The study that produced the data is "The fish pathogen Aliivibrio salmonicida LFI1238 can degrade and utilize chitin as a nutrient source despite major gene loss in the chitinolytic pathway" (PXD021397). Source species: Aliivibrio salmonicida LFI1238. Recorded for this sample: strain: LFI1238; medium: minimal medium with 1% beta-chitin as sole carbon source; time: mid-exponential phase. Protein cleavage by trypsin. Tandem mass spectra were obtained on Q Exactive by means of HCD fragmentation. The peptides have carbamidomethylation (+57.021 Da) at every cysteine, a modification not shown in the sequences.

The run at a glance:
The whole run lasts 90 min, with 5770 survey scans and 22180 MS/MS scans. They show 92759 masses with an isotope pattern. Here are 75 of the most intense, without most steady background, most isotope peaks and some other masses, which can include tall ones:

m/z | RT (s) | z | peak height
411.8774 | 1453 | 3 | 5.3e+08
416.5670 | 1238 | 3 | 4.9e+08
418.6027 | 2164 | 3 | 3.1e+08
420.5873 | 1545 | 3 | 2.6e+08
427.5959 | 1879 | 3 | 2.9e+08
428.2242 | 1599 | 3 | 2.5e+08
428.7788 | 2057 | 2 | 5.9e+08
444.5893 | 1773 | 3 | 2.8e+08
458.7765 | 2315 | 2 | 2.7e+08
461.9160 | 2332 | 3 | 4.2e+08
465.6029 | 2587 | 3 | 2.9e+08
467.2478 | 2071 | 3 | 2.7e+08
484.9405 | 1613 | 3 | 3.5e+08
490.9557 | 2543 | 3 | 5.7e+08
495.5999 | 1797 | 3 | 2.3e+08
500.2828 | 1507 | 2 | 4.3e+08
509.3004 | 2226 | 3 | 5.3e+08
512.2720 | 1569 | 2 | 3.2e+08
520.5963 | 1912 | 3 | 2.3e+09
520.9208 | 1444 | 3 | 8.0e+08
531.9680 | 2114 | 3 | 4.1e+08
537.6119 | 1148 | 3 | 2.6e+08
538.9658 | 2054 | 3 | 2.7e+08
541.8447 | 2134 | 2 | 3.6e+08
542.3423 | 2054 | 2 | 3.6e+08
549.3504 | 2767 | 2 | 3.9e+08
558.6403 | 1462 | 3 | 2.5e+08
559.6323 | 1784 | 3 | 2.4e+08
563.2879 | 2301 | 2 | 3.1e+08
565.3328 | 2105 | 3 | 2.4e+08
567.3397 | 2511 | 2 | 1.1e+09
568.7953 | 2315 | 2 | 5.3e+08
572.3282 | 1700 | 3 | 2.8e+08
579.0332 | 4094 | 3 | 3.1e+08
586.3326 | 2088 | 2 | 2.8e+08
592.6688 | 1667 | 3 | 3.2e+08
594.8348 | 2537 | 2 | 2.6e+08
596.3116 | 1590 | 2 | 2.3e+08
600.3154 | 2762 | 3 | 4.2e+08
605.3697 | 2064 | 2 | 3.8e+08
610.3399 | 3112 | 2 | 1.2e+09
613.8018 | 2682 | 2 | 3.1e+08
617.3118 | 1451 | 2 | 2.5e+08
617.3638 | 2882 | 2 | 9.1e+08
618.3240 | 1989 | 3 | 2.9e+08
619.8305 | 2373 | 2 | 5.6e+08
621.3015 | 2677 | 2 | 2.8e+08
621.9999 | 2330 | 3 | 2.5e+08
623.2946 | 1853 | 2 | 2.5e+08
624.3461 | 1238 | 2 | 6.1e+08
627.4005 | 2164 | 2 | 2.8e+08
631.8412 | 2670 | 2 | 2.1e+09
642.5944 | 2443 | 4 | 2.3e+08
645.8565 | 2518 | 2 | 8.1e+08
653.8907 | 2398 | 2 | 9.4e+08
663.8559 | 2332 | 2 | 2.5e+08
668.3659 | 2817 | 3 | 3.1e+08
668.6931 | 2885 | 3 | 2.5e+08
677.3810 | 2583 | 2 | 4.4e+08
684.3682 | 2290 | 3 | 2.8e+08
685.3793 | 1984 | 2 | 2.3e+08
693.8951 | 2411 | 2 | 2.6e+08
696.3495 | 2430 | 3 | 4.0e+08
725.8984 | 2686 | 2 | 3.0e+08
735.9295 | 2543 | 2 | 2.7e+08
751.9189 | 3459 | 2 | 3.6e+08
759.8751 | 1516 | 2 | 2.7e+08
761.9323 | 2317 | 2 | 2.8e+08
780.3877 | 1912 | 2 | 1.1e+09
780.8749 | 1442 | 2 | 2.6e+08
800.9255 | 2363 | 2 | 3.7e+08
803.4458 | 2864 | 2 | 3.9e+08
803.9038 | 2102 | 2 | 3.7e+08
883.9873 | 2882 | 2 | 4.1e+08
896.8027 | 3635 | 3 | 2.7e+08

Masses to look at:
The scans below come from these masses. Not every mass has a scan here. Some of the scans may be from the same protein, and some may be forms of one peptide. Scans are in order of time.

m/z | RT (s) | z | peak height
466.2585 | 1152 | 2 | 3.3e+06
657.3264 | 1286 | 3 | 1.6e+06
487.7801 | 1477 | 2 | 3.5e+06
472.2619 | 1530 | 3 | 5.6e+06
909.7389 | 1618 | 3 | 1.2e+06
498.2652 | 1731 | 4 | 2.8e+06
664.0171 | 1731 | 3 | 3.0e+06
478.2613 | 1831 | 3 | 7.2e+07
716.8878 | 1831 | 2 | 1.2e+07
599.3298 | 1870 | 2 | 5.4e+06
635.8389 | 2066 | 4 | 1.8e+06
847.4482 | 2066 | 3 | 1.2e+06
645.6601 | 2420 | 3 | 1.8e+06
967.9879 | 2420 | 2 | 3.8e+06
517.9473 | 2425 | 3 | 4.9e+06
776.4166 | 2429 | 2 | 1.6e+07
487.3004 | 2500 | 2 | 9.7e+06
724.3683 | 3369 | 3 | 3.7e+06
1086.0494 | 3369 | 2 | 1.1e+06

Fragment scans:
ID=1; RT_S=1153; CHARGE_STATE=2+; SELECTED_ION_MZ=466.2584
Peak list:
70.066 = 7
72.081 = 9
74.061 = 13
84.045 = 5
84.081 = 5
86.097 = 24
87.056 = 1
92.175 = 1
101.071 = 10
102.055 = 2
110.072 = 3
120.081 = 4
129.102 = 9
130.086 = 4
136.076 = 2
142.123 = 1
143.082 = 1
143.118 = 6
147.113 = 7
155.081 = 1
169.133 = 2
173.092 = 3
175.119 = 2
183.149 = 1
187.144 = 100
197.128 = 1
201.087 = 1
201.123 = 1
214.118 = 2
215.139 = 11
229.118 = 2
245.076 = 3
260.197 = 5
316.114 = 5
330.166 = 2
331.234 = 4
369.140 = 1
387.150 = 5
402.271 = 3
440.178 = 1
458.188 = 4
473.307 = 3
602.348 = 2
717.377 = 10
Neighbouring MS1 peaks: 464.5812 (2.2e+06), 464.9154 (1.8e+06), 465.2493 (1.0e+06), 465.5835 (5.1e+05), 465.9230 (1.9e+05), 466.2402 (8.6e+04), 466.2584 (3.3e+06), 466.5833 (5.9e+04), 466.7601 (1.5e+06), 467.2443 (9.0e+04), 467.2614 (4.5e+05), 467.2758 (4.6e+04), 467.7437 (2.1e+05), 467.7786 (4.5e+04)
Peptide call: TLDEAAALK
Confidence: 99%
Fragment matches: 147.113 (y1); 260.197 (y2); 331.234 (y3); 402.271 (y4); 473.307 (y5); 602.348 (y6); 717.377 (y7); 215.139 (b2); 330.166 (b3); 129.102 (y1-H2O); 130.086 (y1-NH3); 197.128 (b2-H2O); 74.061 (a1); 187.144 (a2); 143.082 (int(AA)); 173.092 (int(EA-CO)); 201.087 (int(EA)); 201.123 (int(LD-CO)); 214.118 (int(AAA)); 229.118 (int(LD)); 245.076 (int(DE)); 316.114 (int(DEA)); 387.150 (int(DEAA)); 84.045 (imm(E-H2O)); 84.081 (imm(K-NH3)); 86.097 (imm(L/I)); 102.055 (imm(E))

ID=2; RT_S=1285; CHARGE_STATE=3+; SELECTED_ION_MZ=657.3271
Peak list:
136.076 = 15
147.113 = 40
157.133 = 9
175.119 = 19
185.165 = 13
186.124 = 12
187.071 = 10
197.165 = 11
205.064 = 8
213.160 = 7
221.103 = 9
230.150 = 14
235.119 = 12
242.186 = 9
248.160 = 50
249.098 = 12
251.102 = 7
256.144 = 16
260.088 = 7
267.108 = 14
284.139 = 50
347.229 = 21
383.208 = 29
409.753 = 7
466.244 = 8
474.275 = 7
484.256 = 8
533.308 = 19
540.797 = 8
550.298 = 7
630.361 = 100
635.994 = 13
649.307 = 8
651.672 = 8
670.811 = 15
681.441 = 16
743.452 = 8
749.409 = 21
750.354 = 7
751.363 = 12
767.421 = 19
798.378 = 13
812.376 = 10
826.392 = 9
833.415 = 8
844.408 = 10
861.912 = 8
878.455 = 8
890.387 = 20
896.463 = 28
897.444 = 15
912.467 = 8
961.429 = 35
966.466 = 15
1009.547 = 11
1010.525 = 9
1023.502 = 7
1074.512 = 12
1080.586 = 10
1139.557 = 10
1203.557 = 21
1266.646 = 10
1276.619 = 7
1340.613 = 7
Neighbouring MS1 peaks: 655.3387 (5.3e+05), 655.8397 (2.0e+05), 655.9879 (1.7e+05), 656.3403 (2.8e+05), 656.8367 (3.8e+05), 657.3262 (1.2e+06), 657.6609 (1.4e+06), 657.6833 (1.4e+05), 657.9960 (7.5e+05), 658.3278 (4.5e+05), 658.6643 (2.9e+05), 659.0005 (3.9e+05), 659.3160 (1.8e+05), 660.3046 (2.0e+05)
Peptide call: KLGM(ox)EEGEAIEHPWVTK
Confidence: 99%
Fragment matches: 147.113 (y1); 248.160 (y2); 347.229 (y3); 533.308 (y4); 630.361 (y5); 767.421 (y6); 896.463 (y7); 1009.547 (y8); 1080.586 (y9); 540.797 (y9 2+); 1266.646 (y11); 242.186 (b2); 890.387 (b8); 961.429 (b9); 1074.512 (b10); 1203.557 (b11); 1340.613 (b12); 670.811 (b12 2+); 812.376 (b14 2+); 861.912 (b15 2+); 230.150 (y2-H2O); 749.409 (y6-H2O); 878.455 (y7-H2O); 826.392 (b8-CH4SO); 1139.557 (b11-CH4SO); 1276.619 (b12-CH4SO); 635.994 (prec-CH4SO 3+); 187.071 (int(EG)); 205.064 (int(GM(ox))); 235.119 (int(HP)); 249.098 (int(EH-H2O)); 256.144 (int(PW-CO)); 267.108 (int(EH)); 284.139 (int(PW)); 383.208 (int(PWV)); 484.256 (int(PWVT))

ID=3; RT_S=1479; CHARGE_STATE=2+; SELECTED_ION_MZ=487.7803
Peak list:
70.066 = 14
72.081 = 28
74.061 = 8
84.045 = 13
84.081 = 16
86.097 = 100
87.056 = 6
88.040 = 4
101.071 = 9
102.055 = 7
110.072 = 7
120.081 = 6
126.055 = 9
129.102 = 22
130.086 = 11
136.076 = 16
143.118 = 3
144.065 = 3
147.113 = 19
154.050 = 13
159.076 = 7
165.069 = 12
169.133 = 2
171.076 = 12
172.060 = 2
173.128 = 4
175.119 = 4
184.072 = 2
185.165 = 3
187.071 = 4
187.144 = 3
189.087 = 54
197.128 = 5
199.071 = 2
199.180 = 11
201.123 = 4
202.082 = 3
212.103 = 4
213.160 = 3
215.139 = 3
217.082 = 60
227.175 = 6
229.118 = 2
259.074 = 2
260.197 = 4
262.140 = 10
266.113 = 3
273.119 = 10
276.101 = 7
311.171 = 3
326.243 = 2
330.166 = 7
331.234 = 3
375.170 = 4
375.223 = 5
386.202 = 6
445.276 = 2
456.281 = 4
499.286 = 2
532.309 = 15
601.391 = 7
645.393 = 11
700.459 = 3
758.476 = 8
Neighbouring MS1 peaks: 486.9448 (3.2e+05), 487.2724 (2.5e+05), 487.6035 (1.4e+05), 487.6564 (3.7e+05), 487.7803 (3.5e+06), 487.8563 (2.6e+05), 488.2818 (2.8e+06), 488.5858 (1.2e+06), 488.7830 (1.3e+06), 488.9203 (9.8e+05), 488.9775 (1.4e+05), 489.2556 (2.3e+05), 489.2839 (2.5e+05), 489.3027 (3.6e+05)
Peptide call: SELLSNALK
Confidence: 99%
Fragment matches: 147.113 (y1); 260.197 (y2); 331.234 (y3); 445.276 (y4); 532.309 (y5); 645.393 (y6); 758.476 (y7); 217.082 (b2); 330.166 (b3); 129.102 (y1-H2O); 130.086 (y1-NH3); 199.071 (b2-H2O); 189.087 (a2); 173.128 (int(LS-CO)); 184.072 (int(SN-H2O)); 199.180 (int(LL-CO)); 201.123 (int(LS)); 202.082 (int(SN)); 227.175 (int(LL)); 273.119 (int(SNA)); 386.202 (int(LSNA)); 84.045 (imm(E-H2O)); 84.081 (imm(K-NH3)); 86.097 (imm(L/I)); 87.056 (imm(N)); 102.055 (imm(E))

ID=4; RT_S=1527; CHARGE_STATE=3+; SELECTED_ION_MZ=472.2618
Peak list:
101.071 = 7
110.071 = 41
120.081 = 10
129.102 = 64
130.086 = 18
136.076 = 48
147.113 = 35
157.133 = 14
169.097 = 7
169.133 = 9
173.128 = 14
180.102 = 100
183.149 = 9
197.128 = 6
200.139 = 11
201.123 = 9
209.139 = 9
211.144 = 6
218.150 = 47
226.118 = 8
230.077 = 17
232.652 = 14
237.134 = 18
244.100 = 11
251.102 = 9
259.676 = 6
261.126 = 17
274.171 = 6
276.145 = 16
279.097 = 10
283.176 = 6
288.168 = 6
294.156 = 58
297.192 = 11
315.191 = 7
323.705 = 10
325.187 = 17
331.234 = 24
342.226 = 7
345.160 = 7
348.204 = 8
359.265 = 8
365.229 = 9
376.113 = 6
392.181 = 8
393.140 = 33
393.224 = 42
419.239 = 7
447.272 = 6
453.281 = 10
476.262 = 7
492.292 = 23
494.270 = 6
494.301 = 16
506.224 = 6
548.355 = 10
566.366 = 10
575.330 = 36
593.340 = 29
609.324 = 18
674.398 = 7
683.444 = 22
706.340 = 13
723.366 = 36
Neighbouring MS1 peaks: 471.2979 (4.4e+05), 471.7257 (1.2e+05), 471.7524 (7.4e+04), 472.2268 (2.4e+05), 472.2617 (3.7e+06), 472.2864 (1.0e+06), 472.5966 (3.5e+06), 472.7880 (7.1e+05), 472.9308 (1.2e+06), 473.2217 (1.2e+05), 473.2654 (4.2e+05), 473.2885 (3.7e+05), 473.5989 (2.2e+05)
Peptide call: GVHVVTVNDYLAK
Confidence: 99%
Fragment matches: 147.113 (y1); 218.150 (y2); 331.234 (y3); 494.301 (y4); 609.324 (y5); 723.366 (y6); 294.156 (b3); 393.224 (b4); 492.292 (b5); 593.340 (b6); 130.086 (y1-NH3); 200.139 (y2-H2O); 201.123 (y2-NH3); 706.340 (y6-NH3); 276.145 (b3-H2O); 575.330 (b6-H2O); 288.168 (b6-H2O 2+); 674.398 (b7-H2O); 129.102 (a2); 365.229 (a4); 209.139 (int(VH-CO)); 230.077 (int(ND)); 237.134 (int(VH)); 251.102 (int(DY-CO)); 279.097 (int(DY)); 392.181 (int(DYL)); 393.140 (int(NDY)); 506.224 (int(NDYL)); 110.071 (imm(H)); 136.076 (imm(Y))

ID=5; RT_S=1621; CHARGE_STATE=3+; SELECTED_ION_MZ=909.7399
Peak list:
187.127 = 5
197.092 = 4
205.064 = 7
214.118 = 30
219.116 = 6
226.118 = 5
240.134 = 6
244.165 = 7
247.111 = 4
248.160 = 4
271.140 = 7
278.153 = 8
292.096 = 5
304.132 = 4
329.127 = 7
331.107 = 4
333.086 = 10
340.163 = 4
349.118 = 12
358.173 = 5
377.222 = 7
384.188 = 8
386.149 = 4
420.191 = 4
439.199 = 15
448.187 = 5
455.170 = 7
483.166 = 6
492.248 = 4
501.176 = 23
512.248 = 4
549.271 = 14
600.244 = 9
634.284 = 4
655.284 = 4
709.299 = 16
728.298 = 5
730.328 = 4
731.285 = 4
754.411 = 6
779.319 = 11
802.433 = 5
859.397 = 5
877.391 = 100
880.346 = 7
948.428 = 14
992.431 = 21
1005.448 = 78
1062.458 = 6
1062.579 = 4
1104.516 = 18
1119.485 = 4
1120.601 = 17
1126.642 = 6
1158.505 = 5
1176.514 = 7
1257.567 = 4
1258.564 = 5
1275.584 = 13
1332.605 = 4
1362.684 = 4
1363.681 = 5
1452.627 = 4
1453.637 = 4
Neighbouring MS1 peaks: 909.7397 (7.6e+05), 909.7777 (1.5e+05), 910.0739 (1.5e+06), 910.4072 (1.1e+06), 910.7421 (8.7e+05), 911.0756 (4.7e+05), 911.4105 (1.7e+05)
Peptide call: NVGSFEKDDPSVGSGM(ox)VGAPACGDVMK
Confidence: 99%
Fragment matches: 278.153 (y2); 377.222 (y3); 492.248 (y4); 549.271 (y5); 709.299 (y6); 948.428 (y9); 1005.448 (y10); 1104.516 (y11); 1452.627 (y15); 214.118 (b2); 271.140 (b3); 358.173 (b4); 634.284 (b6); 992.431 (b9); 1176.514 (b11); 1275.584 (b12); 1332.605 (b13); 197.092 (b2-NH3); 340.163 (b4-H2O); 859.397 (b8-H2O); 1158.505 (b11-H2O); 1258.564 (b12-NH3); 205.064 (int(GM(ox))); 219.116 (int(M(ox)V-CO)); 226.118 (int(GAP)); 240.134 (int(APA)); 247.111 (int(M(ox)V)); 292.096 (int(SGM(ox))); 304.132 (int(GM(ox)V)); 329.127 (int(PAC)); 333.086 (int(CGD)); 349.118 (int(GSGM(ox))); 386.149 (int(PACG)); 501.176 (int(PACGD)); 600.244 (int(PACGDV)); 1453.637 (y15 isotope)

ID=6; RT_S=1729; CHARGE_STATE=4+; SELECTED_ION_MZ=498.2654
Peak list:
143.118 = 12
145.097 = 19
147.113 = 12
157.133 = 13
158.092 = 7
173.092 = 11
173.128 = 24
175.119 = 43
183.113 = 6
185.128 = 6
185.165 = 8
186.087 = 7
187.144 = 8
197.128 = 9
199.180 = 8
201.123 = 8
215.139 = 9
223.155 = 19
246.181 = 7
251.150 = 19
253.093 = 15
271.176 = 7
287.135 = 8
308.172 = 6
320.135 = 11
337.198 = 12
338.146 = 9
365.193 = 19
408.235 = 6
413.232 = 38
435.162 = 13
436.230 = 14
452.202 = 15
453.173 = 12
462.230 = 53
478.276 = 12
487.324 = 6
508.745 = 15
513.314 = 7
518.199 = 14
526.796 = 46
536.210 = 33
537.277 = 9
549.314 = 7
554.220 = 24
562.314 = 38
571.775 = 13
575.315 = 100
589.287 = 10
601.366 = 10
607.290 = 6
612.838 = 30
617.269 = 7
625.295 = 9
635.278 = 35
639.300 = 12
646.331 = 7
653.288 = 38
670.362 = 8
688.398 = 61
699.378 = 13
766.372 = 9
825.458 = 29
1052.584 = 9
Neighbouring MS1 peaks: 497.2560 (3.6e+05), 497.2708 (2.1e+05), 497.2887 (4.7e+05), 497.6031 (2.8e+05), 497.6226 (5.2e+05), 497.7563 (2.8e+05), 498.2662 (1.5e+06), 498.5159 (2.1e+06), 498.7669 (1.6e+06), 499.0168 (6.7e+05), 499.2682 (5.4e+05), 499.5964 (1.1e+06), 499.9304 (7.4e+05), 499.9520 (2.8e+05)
Peptide call: EAHDTVLTAGGLHIIGTER
Confidence: 99%
Fragment matches: 175.119 (y1); 462.230 (y4); 575.315 (y5); 688.398 (y6); 825.458 (y7); 413.232 (y7 2+); 1052.584 (y10); 526.796 (y10 2+); 562.314 (y11 2+); 612.838 (y12 2+); 338.146 (b3); 453.173 (b4); 554.220 (b5); 653.288 (b6); 766.372 (b7); 158.092 (y1-NH3); 287.135 (y2-NH3); 320.135 (b3-H2O); 435.162 (b4-H2O); 536.210 (b5-H2O); 635.278 (b6-H2O); 173.092 (a2); 625.295 (a6); 173.128 (int(TV-CO)); 183.113 (int(TV-H2O)); 186.087 (int(AGG)); 187.144 (int(LT-CO)); 197.128 (int(LT-H2O)); 201.123 (int(TV)); 215.139 (int(LT)); 223.155 (int(LH-CO)); 251.150 (int(LH)); 253.093 (int(HD)); 308.172 (int(GLH)); 365.193 (int(GGLH))

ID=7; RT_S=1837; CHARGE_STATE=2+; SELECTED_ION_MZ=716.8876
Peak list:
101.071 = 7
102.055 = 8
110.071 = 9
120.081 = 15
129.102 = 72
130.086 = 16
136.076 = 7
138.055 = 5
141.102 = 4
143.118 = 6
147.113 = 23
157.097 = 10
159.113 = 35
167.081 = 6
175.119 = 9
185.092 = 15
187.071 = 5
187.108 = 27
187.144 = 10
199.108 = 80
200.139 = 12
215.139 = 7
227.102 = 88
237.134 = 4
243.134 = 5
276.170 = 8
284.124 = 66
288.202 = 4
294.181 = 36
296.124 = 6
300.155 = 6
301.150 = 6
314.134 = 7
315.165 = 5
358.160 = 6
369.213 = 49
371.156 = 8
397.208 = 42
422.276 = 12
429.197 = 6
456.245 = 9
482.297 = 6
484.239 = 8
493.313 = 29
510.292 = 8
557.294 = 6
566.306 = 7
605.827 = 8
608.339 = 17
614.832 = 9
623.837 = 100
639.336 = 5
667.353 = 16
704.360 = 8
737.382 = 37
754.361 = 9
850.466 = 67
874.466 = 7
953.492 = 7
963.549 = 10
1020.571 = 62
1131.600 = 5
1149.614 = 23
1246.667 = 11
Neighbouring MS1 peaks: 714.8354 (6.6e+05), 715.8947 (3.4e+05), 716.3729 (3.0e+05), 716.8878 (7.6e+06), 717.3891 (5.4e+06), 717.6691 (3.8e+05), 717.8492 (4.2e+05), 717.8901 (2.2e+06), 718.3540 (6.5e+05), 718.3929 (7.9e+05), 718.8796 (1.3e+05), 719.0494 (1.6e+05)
Peptide call: VSPEGIIEDAKFK
Confidence: 99%
Fragment matches: 147.113 (y1); 294.181 (y2); 422.276 (y3); 493.313 (y4); 608.339 (y5); 737.382 (y6); 850.466 (y7); 963.549 (y8); 1020.571 (y9); 1149.614 (y10); 1246.667 (y11); 623.837 (y11 2+); 667.353 (y12 2+); 187.108 (b2); 129.102 (y1-H2O); 130.086 (y1-NH3); 276.170 (y2-H2O); 1131.600 (y10-H2O); 566.306 (y10-H2O 2+); 614.832 (y11-H2O 2+); 159.113 (a2); 157.097 (int(SP-CO)); 167.081 (int(SP-H2O)); 185.092 (int(SP)); 187.071 (int(EG)); 199.108 (int(PE-CO)); 200.139 (int(AK)); 215.139 (int(IE-CO)); 227.102 (int(PE)); 243.134 (int(IE)); 284.124 (int(PEG)); 296.124 (int(SPE-H2O)); 300.155 (int(EGI)); 314.134 (int(SPE)); 315.165 (int(DAK)); 358.160 (int(IED)); 371.156 (int(SPEG)); 397.208 (int(PEGI)); 429.197 (int(IEDA)); 510.292 (int(PEGII)); 639.336 (int(PEGIIE)); 102.055 (imm(E)); 120.081 (imm(F))

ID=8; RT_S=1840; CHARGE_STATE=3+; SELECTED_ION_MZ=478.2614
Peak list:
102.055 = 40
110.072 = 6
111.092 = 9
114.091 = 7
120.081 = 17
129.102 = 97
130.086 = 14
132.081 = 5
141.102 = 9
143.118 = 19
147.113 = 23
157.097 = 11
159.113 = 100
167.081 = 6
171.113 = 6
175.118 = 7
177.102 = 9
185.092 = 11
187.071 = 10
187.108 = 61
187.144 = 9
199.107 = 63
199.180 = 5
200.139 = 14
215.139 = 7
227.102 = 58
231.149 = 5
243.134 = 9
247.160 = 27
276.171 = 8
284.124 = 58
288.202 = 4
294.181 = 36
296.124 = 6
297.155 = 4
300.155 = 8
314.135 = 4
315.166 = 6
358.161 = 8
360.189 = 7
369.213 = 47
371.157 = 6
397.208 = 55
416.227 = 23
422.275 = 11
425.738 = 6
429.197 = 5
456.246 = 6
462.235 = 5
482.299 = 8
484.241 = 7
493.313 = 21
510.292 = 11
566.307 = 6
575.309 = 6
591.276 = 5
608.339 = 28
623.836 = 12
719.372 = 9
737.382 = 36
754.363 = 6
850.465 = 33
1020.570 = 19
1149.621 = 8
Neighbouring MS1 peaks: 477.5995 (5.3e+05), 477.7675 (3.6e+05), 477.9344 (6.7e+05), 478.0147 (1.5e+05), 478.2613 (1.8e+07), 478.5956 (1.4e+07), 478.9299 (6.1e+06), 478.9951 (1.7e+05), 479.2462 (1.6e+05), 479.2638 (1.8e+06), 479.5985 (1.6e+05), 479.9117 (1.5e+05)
The same neutral mass as scan 7, at another charge and at about the same time. Recurring here: that scan's y3, y4, y5, y6, y7, y9, y10 and y11 2+.
Peptide call: VSPEGIIEDAKFK
Confidence: 99%
Fragment matches: 147.113 (y1); 294.181 (y2); 422.275 (y3); 493.313 (y4); 247.160 (y4 2+); 608.339 (y5); 737.382 (y6); 850.465 (y7); 425.738 (y7 2+); 1020.570 (y9); 1149.621 (y10); 575.309 (y10 2+); 623.836 (y11 2+); 416.227 (y11 3+); 187.108 (b2); 129.102 (y1-H2O); 130.086 (y1-NH3); 276.171 (y2-H2O); 719.372 (y6-H2O); 360.189 (y6-H2O 2+); 566.307 (y10-H2O 2+); 159.113 (a2); 143.118 (int(GI-CO)); 157.097 (int(SP-CO)); 167.081 (int(SP-H2O)); 171.113 (int(GI)); 185.092 (int(SP)); 187.071 (int(EG)); 199.107 (int(PE-CO)); 200.139 (int(AK)); 215.139 (int(IE-CO)); 227.102 (int(PE)); 243.134 (int(IE)); 284.124 (int(PEG)); 296.124 (int(SPE-H2O)); 300.155 (int(EGI)); 314.135 (int(SPE)); 315.166 (int(DAK)); 358.161 (int(IED)); 371.157 (int(SPEG)); 397.208 (int(PEGI)); 429.197 (int(IEDA)); 462.235 (int(DAKF)); 510.292 (int(PEGII)); 102.055 (imm(E)); 120.081 (imm(F))

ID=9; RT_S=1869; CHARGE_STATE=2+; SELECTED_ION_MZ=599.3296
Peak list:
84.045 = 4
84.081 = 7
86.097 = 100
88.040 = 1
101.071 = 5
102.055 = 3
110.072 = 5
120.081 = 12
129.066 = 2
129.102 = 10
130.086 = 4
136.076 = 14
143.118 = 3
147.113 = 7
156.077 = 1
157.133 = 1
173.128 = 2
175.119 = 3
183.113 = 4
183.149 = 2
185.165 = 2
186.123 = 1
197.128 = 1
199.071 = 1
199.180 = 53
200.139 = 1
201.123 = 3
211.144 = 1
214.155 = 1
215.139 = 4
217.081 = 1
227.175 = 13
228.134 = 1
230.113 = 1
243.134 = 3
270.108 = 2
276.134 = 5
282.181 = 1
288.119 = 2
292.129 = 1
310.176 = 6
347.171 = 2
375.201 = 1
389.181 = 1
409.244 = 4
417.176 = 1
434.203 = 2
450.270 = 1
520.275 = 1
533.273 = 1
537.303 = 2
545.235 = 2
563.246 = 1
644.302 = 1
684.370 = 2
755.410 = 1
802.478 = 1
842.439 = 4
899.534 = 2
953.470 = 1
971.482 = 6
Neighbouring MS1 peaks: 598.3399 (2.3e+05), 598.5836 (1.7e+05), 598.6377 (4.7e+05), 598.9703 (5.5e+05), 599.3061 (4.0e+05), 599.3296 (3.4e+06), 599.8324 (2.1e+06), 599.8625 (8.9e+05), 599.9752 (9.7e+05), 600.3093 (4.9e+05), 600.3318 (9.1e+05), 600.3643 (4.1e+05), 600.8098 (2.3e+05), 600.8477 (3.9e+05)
Peptide call: IIESAFQVYK
Confidence: 99%
Fragment matches: 147.113 (y1); 310.176 (y2); 409.244 (y3); 537.303 (y4); 684.370 (y5); 755.410 (y6); 842.439 (y7); 971.482 (y8); 227.175 (b2); 129.102 (y1-H2O); 130.086 (y1-NH3); 520.275 (y4-NH3); 953.470 (y8-H2O); 199.180 (a2); 199.071 (int(ES-H2O)); 200.139 (int(QV-CO)); 215.139 (int(IE-CO)); 217.081 (int(ES)); 228.134 (int(QV)); 243.134 (int(IE)); 270.108 (int(ESA-H2O)); 276.134 (int(FQ)); 288.119 (int(ESA)); 347.171 (int(AFQ)); 375.201 (int(FQV)); 434.203 (int(SAFQ)); 84.045 (imm(E-H2O)); 84.081 (imm(K-NH3)); 86.097 (imm(L/I)); 101.071 (imm(Q)); 102.055 (imm(E)); 120.081 (imm(F)); 136.076 (imm(Y))

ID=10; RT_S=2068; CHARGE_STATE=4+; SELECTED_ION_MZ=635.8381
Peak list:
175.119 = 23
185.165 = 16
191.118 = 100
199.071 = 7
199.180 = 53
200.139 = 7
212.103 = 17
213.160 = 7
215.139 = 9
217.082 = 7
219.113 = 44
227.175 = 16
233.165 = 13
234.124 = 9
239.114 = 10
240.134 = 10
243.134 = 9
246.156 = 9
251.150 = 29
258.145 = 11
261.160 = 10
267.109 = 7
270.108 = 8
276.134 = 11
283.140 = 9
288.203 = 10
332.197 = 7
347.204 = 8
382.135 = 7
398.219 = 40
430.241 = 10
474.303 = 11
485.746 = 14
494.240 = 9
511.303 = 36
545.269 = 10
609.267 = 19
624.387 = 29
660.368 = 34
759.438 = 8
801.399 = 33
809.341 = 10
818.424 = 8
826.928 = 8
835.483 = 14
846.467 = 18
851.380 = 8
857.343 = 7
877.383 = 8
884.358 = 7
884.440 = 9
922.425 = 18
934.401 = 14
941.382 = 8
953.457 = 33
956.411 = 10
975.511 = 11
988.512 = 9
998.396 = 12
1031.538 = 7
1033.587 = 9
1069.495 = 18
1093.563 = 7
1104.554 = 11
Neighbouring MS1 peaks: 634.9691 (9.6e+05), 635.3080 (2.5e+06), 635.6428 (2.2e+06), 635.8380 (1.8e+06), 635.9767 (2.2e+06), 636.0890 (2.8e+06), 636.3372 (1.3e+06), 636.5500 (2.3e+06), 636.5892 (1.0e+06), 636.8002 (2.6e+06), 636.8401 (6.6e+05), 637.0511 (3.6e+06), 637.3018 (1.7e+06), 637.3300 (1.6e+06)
Peptide call: IIESAFQVYKEKEESVGESVLR
Confidence: 90%
Fragment matches: 175.119 (y1); 288.203 (y2); 474.303 (y4); 660.368 (y6); 759.438 (y7); 846.467 (y8); 975.511 (y9); 1104.554 (y10); 826.928 (y14 2+); 227.175 (b2); 199.180 (a2)

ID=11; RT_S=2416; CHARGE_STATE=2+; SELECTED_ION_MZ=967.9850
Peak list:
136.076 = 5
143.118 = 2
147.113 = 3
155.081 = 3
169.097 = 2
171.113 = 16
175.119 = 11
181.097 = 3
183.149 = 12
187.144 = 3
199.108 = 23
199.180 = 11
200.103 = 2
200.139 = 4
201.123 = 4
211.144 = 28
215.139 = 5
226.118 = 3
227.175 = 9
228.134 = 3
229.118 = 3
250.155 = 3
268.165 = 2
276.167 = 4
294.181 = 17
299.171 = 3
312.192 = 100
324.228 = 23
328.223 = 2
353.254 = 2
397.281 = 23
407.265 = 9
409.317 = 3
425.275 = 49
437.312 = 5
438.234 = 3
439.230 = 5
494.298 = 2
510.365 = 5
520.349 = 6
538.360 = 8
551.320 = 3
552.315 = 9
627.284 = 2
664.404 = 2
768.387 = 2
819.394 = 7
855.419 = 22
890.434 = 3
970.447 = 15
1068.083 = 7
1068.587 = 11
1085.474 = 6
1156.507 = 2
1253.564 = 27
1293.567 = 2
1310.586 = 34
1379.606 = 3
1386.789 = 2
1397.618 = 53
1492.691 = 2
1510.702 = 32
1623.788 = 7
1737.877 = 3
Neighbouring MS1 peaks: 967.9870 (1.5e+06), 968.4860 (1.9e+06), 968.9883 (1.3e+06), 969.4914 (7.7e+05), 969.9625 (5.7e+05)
Peptide call: TPLIISGPADDSSELYTR
Confidence: 99%
Fragment matches: 175.119 (y1); 276.167 (y2); 439.230 (y3); 552.315 (y4); 768.387 (y6); 855.419 (y7); 970.447 (y8); 1085.474 (y9); 1156.507 (y10); 1253.564 (y11); 627.284 (y11 2+); 1310.586 (y12); 1397.618 (y13); 1510.702 (y14); 1623.788 (y15); 199.108 (b2); 312.192 (b3); 425.275 (b4); 538.360 (b5); 1293.567 (y12-NH3); 1379.606 (y13-H2O); 1492.691 (y14-H2O); 181.097 (b2-H2O); 294.181 (b3-H2O); 407.265 (b4-H2O); 520.349 (b5-H2O); 664.404 (b7-H2O); 171.113 (a2); 397.281 (a4); 510.365 (a5); 155.081 (int(GP)); 169.097 (int(PA)); 183.149 (int(PL-CO)); 199.180 (int(LI-CO)); 201.123 (int(IS)); 211.144 (int(PL)); 226.118 (int(GPA)); 227.175 (int(LI)); 324.228 (int(PLI)); 437.312 (int(PLII)); 136.076 (imm(Y))

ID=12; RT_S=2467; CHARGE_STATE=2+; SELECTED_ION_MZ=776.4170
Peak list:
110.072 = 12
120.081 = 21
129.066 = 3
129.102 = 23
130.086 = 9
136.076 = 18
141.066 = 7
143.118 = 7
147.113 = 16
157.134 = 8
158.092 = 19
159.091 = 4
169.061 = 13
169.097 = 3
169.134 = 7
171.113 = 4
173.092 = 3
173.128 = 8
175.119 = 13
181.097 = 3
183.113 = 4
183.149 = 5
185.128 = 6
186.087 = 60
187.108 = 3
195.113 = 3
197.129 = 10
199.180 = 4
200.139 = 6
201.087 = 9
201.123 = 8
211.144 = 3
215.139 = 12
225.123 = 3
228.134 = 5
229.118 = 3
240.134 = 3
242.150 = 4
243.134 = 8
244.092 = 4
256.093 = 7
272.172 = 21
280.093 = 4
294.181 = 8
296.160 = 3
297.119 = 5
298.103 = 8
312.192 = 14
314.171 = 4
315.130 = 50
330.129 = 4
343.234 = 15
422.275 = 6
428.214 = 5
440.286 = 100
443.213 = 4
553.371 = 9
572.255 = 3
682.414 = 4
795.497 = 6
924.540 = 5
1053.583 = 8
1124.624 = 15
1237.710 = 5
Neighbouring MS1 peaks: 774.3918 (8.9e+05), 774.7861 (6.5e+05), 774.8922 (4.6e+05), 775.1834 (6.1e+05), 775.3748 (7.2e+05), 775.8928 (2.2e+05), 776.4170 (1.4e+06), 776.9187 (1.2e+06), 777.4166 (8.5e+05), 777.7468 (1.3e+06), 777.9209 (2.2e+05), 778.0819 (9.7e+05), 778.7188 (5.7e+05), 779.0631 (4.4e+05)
Peptide call: NAEIAEELELPPVK
Confidence: 99%
Fragment matches: 147.113 (y1); 343.234 (y3); 440.286 (y4); 553.371 (y5); 682.414 (y6); 795.497 (y7); 924.540 (y8); 1053.583 (y9); 1124.624 (y10); 1237.710 (y11); 186.087 (b2); 315.130 (b3); 428.214 (b4); 129.102 (y1-H2O); 130.086 (y1-NH3); 422.275 (y4-H2O); 169.061 (b2-NH3); 297.119 (b3-H2O); 298.103 (b3-NH3); 158.092 (a2); 157.134 (int(IA-CO)); 169.134 (int(PV-CO)); 173.092 (int(AE-CO)); 183.149 (int(LP-CO)); 185.128 (int(IA)); 195.113 (int(PP)); 197.129 (int(PV)); 201.087 (int(AE)); 211.144 (int(LP)); 215.139 (int(EI-CO)); 225.123 (int(EI-H2O)); 243.134 (int(EI)); 294.181 (int(PPV)); 296.160 (int(AEI-H2O)); 314.171 (int(AEI)); 330.129 (int(AEE)); 443.213 (int(EIAE))

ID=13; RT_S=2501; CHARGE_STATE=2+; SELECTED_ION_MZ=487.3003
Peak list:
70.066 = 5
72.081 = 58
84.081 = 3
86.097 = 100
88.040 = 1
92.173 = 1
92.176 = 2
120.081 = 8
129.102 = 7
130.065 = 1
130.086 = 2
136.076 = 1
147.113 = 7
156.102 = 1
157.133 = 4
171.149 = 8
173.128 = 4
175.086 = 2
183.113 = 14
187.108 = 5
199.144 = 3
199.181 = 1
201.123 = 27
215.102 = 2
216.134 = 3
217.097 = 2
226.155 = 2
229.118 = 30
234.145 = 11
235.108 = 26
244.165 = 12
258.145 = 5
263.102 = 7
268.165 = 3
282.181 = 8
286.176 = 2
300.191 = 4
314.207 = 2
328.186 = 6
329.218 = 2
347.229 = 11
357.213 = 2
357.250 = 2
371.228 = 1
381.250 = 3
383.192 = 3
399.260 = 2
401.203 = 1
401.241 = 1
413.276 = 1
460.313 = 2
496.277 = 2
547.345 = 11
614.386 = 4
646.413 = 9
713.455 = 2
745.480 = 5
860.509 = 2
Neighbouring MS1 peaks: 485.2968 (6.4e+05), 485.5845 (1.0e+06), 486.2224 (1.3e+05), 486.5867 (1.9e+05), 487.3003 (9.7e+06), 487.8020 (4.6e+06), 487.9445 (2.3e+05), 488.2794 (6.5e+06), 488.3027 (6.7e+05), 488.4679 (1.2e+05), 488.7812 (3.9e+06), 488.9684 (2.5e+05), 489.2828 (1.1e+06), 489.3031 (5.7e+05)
Peptide call: LDVVSILSK
Confidence: 99%
Fragment matches: 147.113 (y1); 234.145 (y2); 347.229 (y3); 460.313 (y4); 547.345 (y5); 646.413 (y6); 745.480 (y7); 860.509 (y8); 229.118 (b2); 328.186 (b3); 129.102 (y1-H2O); 130.086 (y1-NH3); 216.134 (y2-H2O); 329.218 (y3-H2O); 496.277 (b5-H2O); 201.123 (a2); 300.191 (a3); 171.149 (int(VV-CO)); 187.108 (int(VS)); 199.144 (int(VV)); 215.102 (int(DV)); 268.165 (int(VVS-H2O)); 286.176 (int(VVS)); 314.207 (int(SIL)); 399.260 (int(VVSI)); 401.203 (int(DVVS)); 401.241 (int(SILS)); 413.276 (int(VSIL)); 72.081 (imm(V)); 84.081 (imm(K-NH3)); 86.097 (imm(L/I)); 88.040 (imm(D))

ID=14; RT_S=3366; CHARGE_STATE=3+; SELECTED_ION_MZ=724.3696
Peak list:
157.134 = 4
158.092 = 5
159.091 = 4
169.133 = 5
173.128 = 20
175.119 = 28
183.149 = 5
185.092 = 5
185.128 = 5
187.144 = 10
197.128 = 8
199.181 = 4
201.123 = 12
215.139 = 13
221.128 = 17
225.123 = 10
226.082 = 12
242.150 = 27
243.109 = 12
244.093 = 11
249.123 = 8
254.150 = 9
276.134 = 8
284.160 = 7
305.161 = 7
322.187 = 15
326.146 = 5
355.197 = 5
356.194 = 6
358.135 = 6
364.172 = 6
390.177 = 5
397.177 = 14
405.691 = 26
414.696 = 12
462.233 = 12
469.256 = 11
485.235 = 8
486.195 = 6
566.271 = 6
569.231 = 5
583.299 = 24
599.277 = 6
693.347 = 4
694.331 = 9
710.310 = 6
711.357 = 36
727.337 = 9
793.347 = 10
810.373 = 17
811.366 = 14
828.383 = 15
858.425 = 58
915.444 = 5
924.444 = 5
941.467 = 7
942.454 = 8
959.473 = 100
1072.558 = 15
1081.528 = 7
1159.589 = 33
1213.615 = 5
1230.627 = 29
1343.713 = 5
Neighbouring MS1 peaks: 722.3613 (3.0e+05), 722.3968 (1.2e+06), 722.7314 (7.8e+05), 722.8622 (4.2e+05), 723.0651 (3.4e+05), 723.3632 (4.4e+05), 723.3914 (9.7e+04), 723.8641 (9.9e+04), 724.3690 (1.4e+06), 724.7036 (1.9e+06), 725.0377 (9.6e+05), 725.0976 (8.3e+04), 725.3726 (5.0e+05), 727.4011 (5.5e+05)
Peptide call: IQNENQTLASITFQNFFR
Confidence: 99%
Fragment matches: 175.119 (y1); 322.187 (y2); 469.256 (y3); 583.299 (y4); 711.357 (y5); 858.425 (y6); 959.473 (y7); 1072.558 (y8); 1159.589 (y9); 1230.627 (y10); 1343.713 (y11); 242.150 (b2); 356.194 (b3); 485.235 (b4); 599.277 (b5); 727.337 (b6); 828.383 (b7); 941.467 (b8); 158.092 (y1-NH3); 305.161 (y2-NH3); 566.271 (y4-NH3); 694.331 (y5-NH3); 942.454 (y7-NH3); 225.123 (b2-NH3); 710.310 (b6-NH3); 810.373 (b7-H2O); 811.366 (b7-NH3); 924.444 (b8-NH3); 1081.528 (b10-H2O); 157.134 (int(LA-CO)); 173.128 (int(SI-CO)); 185.128 (int(LA)); 187.144 (int(TL-CO)); 197.128 (int(TL-H2O)); 201.123 (int(SI)); 215.139 (int(TL)); 221.128 (int(TF-CO)); 226.082 (int(NE-H2O)); 243.109 (int(QN)); 244.093 (int(NE)); 249.123 (int(TF)); 276.134 (int(FQ)); 358.135 (int(NEN)); 390.177 (int(FQN)); 486.195 (int(QNEN))

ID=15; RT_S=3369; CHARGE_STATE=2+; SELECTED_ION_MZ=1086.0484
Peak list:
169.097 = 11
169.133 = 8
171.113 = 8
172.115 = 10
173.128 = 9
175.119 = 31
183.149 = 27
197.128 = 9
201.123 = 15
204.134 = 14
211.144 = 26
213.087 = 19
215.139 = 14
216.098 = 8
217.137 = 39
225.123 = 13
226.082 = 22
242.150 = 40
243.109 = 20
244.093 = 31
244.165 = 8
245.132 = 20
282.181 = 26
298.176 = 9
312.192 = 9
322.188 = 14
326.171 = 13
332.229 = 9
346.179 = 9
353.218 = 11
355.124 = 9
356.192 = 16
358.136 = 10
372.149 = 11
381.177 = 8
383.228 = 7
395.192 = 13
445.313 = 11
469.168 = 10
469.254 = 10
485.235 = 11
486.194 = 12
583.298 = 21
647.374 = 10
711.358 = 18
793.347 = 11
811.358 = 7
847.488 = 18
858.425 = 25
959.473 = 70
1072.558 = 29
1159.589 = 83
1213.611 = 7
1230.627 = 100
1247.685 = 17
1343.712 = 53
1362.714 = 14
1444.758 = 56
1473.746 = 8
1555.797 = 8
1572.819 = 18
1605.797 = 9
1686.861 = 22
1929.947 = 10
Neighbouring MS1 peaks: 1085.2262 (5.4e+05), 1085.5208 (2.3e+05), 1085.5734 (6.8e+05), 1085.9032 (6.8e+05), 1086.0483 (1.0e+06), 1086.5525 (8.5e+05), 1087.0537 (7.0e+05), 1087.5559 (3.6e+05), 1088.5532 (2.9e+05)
The same neutral mass as scan 14, in a different charge state and at about the same time. Recurring here: that scan's y4, y5, y6, y7, y8, y9, y10 and y11.
Peptide call: IQNENQTLASITFQNFFR
Confidence: 99%
Fragment matches: 175.119 (y1); 322.188 (y2); 469.254 (y3); 583.298 (y4); 711.358 (y5); 858.425 (y6); 959.473 (y7); 1072.558 (y8); 1159.589 (y9); 1230.627 (y10); 1343.712 (y11); 1444.758 (y12); 1572.819 (y13); 1686.861 (y14); 1929.947 (y16); 242.150 (b2); 356.192 (b3); 485.235 (b4); 1213.611 (y10-NH3); 1555.797 (y13-NH3); 225.123 (b2-NH3); 811.358 (b7-NH3); 173.128 (int(SI-CO)); 197.128 (int(TL-H2O)); 201.123 (int(SI)); 215.139 (int(TL)); 216.098 (int(NE-CO)); 226.082 (int(NE-H2O)); 243.109 (int(QN)); 244.093 (int(NE)); 358.136 (int(NEN)); 372.149 (int(QNE)); 486.194 (int(QNEN))

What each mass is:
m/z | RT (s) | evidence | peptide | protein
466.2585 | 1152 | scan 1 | TLDEAAALK | Iron-sulfur cluster assembly scaffold protein IscU (B6EGX6)
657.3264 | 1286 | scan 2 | KLGM(ox)EEGEAIEHPWVTK | secA
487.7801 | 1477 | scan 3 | SELLSNALK | secA
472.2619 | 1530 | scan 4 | GVHVVTVNDYLAK | secA
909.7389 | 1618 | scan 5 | NVGSFEKDDPSVGSGM(ox)VGAPACGDVMK | Iron-sulfur cluster assembly scaffold protein IscU (B6EGX6)
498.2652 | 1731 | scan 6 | EAHDTVLTAGGLHIIGTER | secA
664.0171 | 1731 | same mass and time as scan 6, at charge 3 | EAHDTVLTAGGLHIIGTER | secA
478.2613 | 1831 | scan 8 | VSPEGIIEDAKFK | Iron-sulfur cluster assembly scaffold protein IscU (B6EGX6)
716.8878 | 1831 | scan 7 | VSPEGIIEDAKFK | Iron-sulfur cluster assembly scaffold protein IscU (B6EGX6)
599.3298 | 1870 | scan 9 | IIESAFQVYK | secA
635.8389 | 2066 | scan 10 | IIESAFQVYKEKEESVGESVLR | secA
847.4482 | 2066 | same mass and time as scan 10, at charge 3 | IIESAFQVYKEKEESVGESVLR | secA
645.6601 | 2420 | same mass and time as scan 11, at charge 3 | TPLIISGPADDSSELYTR | secA
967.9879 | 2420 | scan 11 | TPLIISGPADDSSELYTR | secA
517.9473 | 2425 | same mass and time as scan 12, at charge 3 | NAEIAEELELPPVK | Iron-sulfur cluster assembly scaffold protein IscU (B6EGX6)
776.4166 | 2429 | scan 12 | NAEIAEELELPPVK | Iron-sulfur cluster assembly scaffold protein IscU (B6EGX6)
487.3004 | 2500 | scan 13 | LDVVSILSK | secA
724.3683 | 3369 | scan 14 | IQNENQTLASITFQNFFR | secA
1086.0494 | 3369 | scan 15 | IQNENQTLASITFQNFFR | secA

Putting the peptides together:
- Scans 1, 5, 7, 8 and 12: 4 peptides of Iron-sulfur cluster assembly scaffold protein IscU (VSAL_I0718, B6EGX6). These scans cover residues 16-42, 47-59 and 81-103 of its 125 residues.
- Scans 2, 3, 4, 6, 9, 10, 11, 13, 14 and 15: 9 peptides of Protein translocase subunit SecA (secA, B6ELG8). These scans cover residues 125-137, 221-238, 365-382, 462-470, 543-561, 609-625, 739-760 and 820-828 of its 907 residues.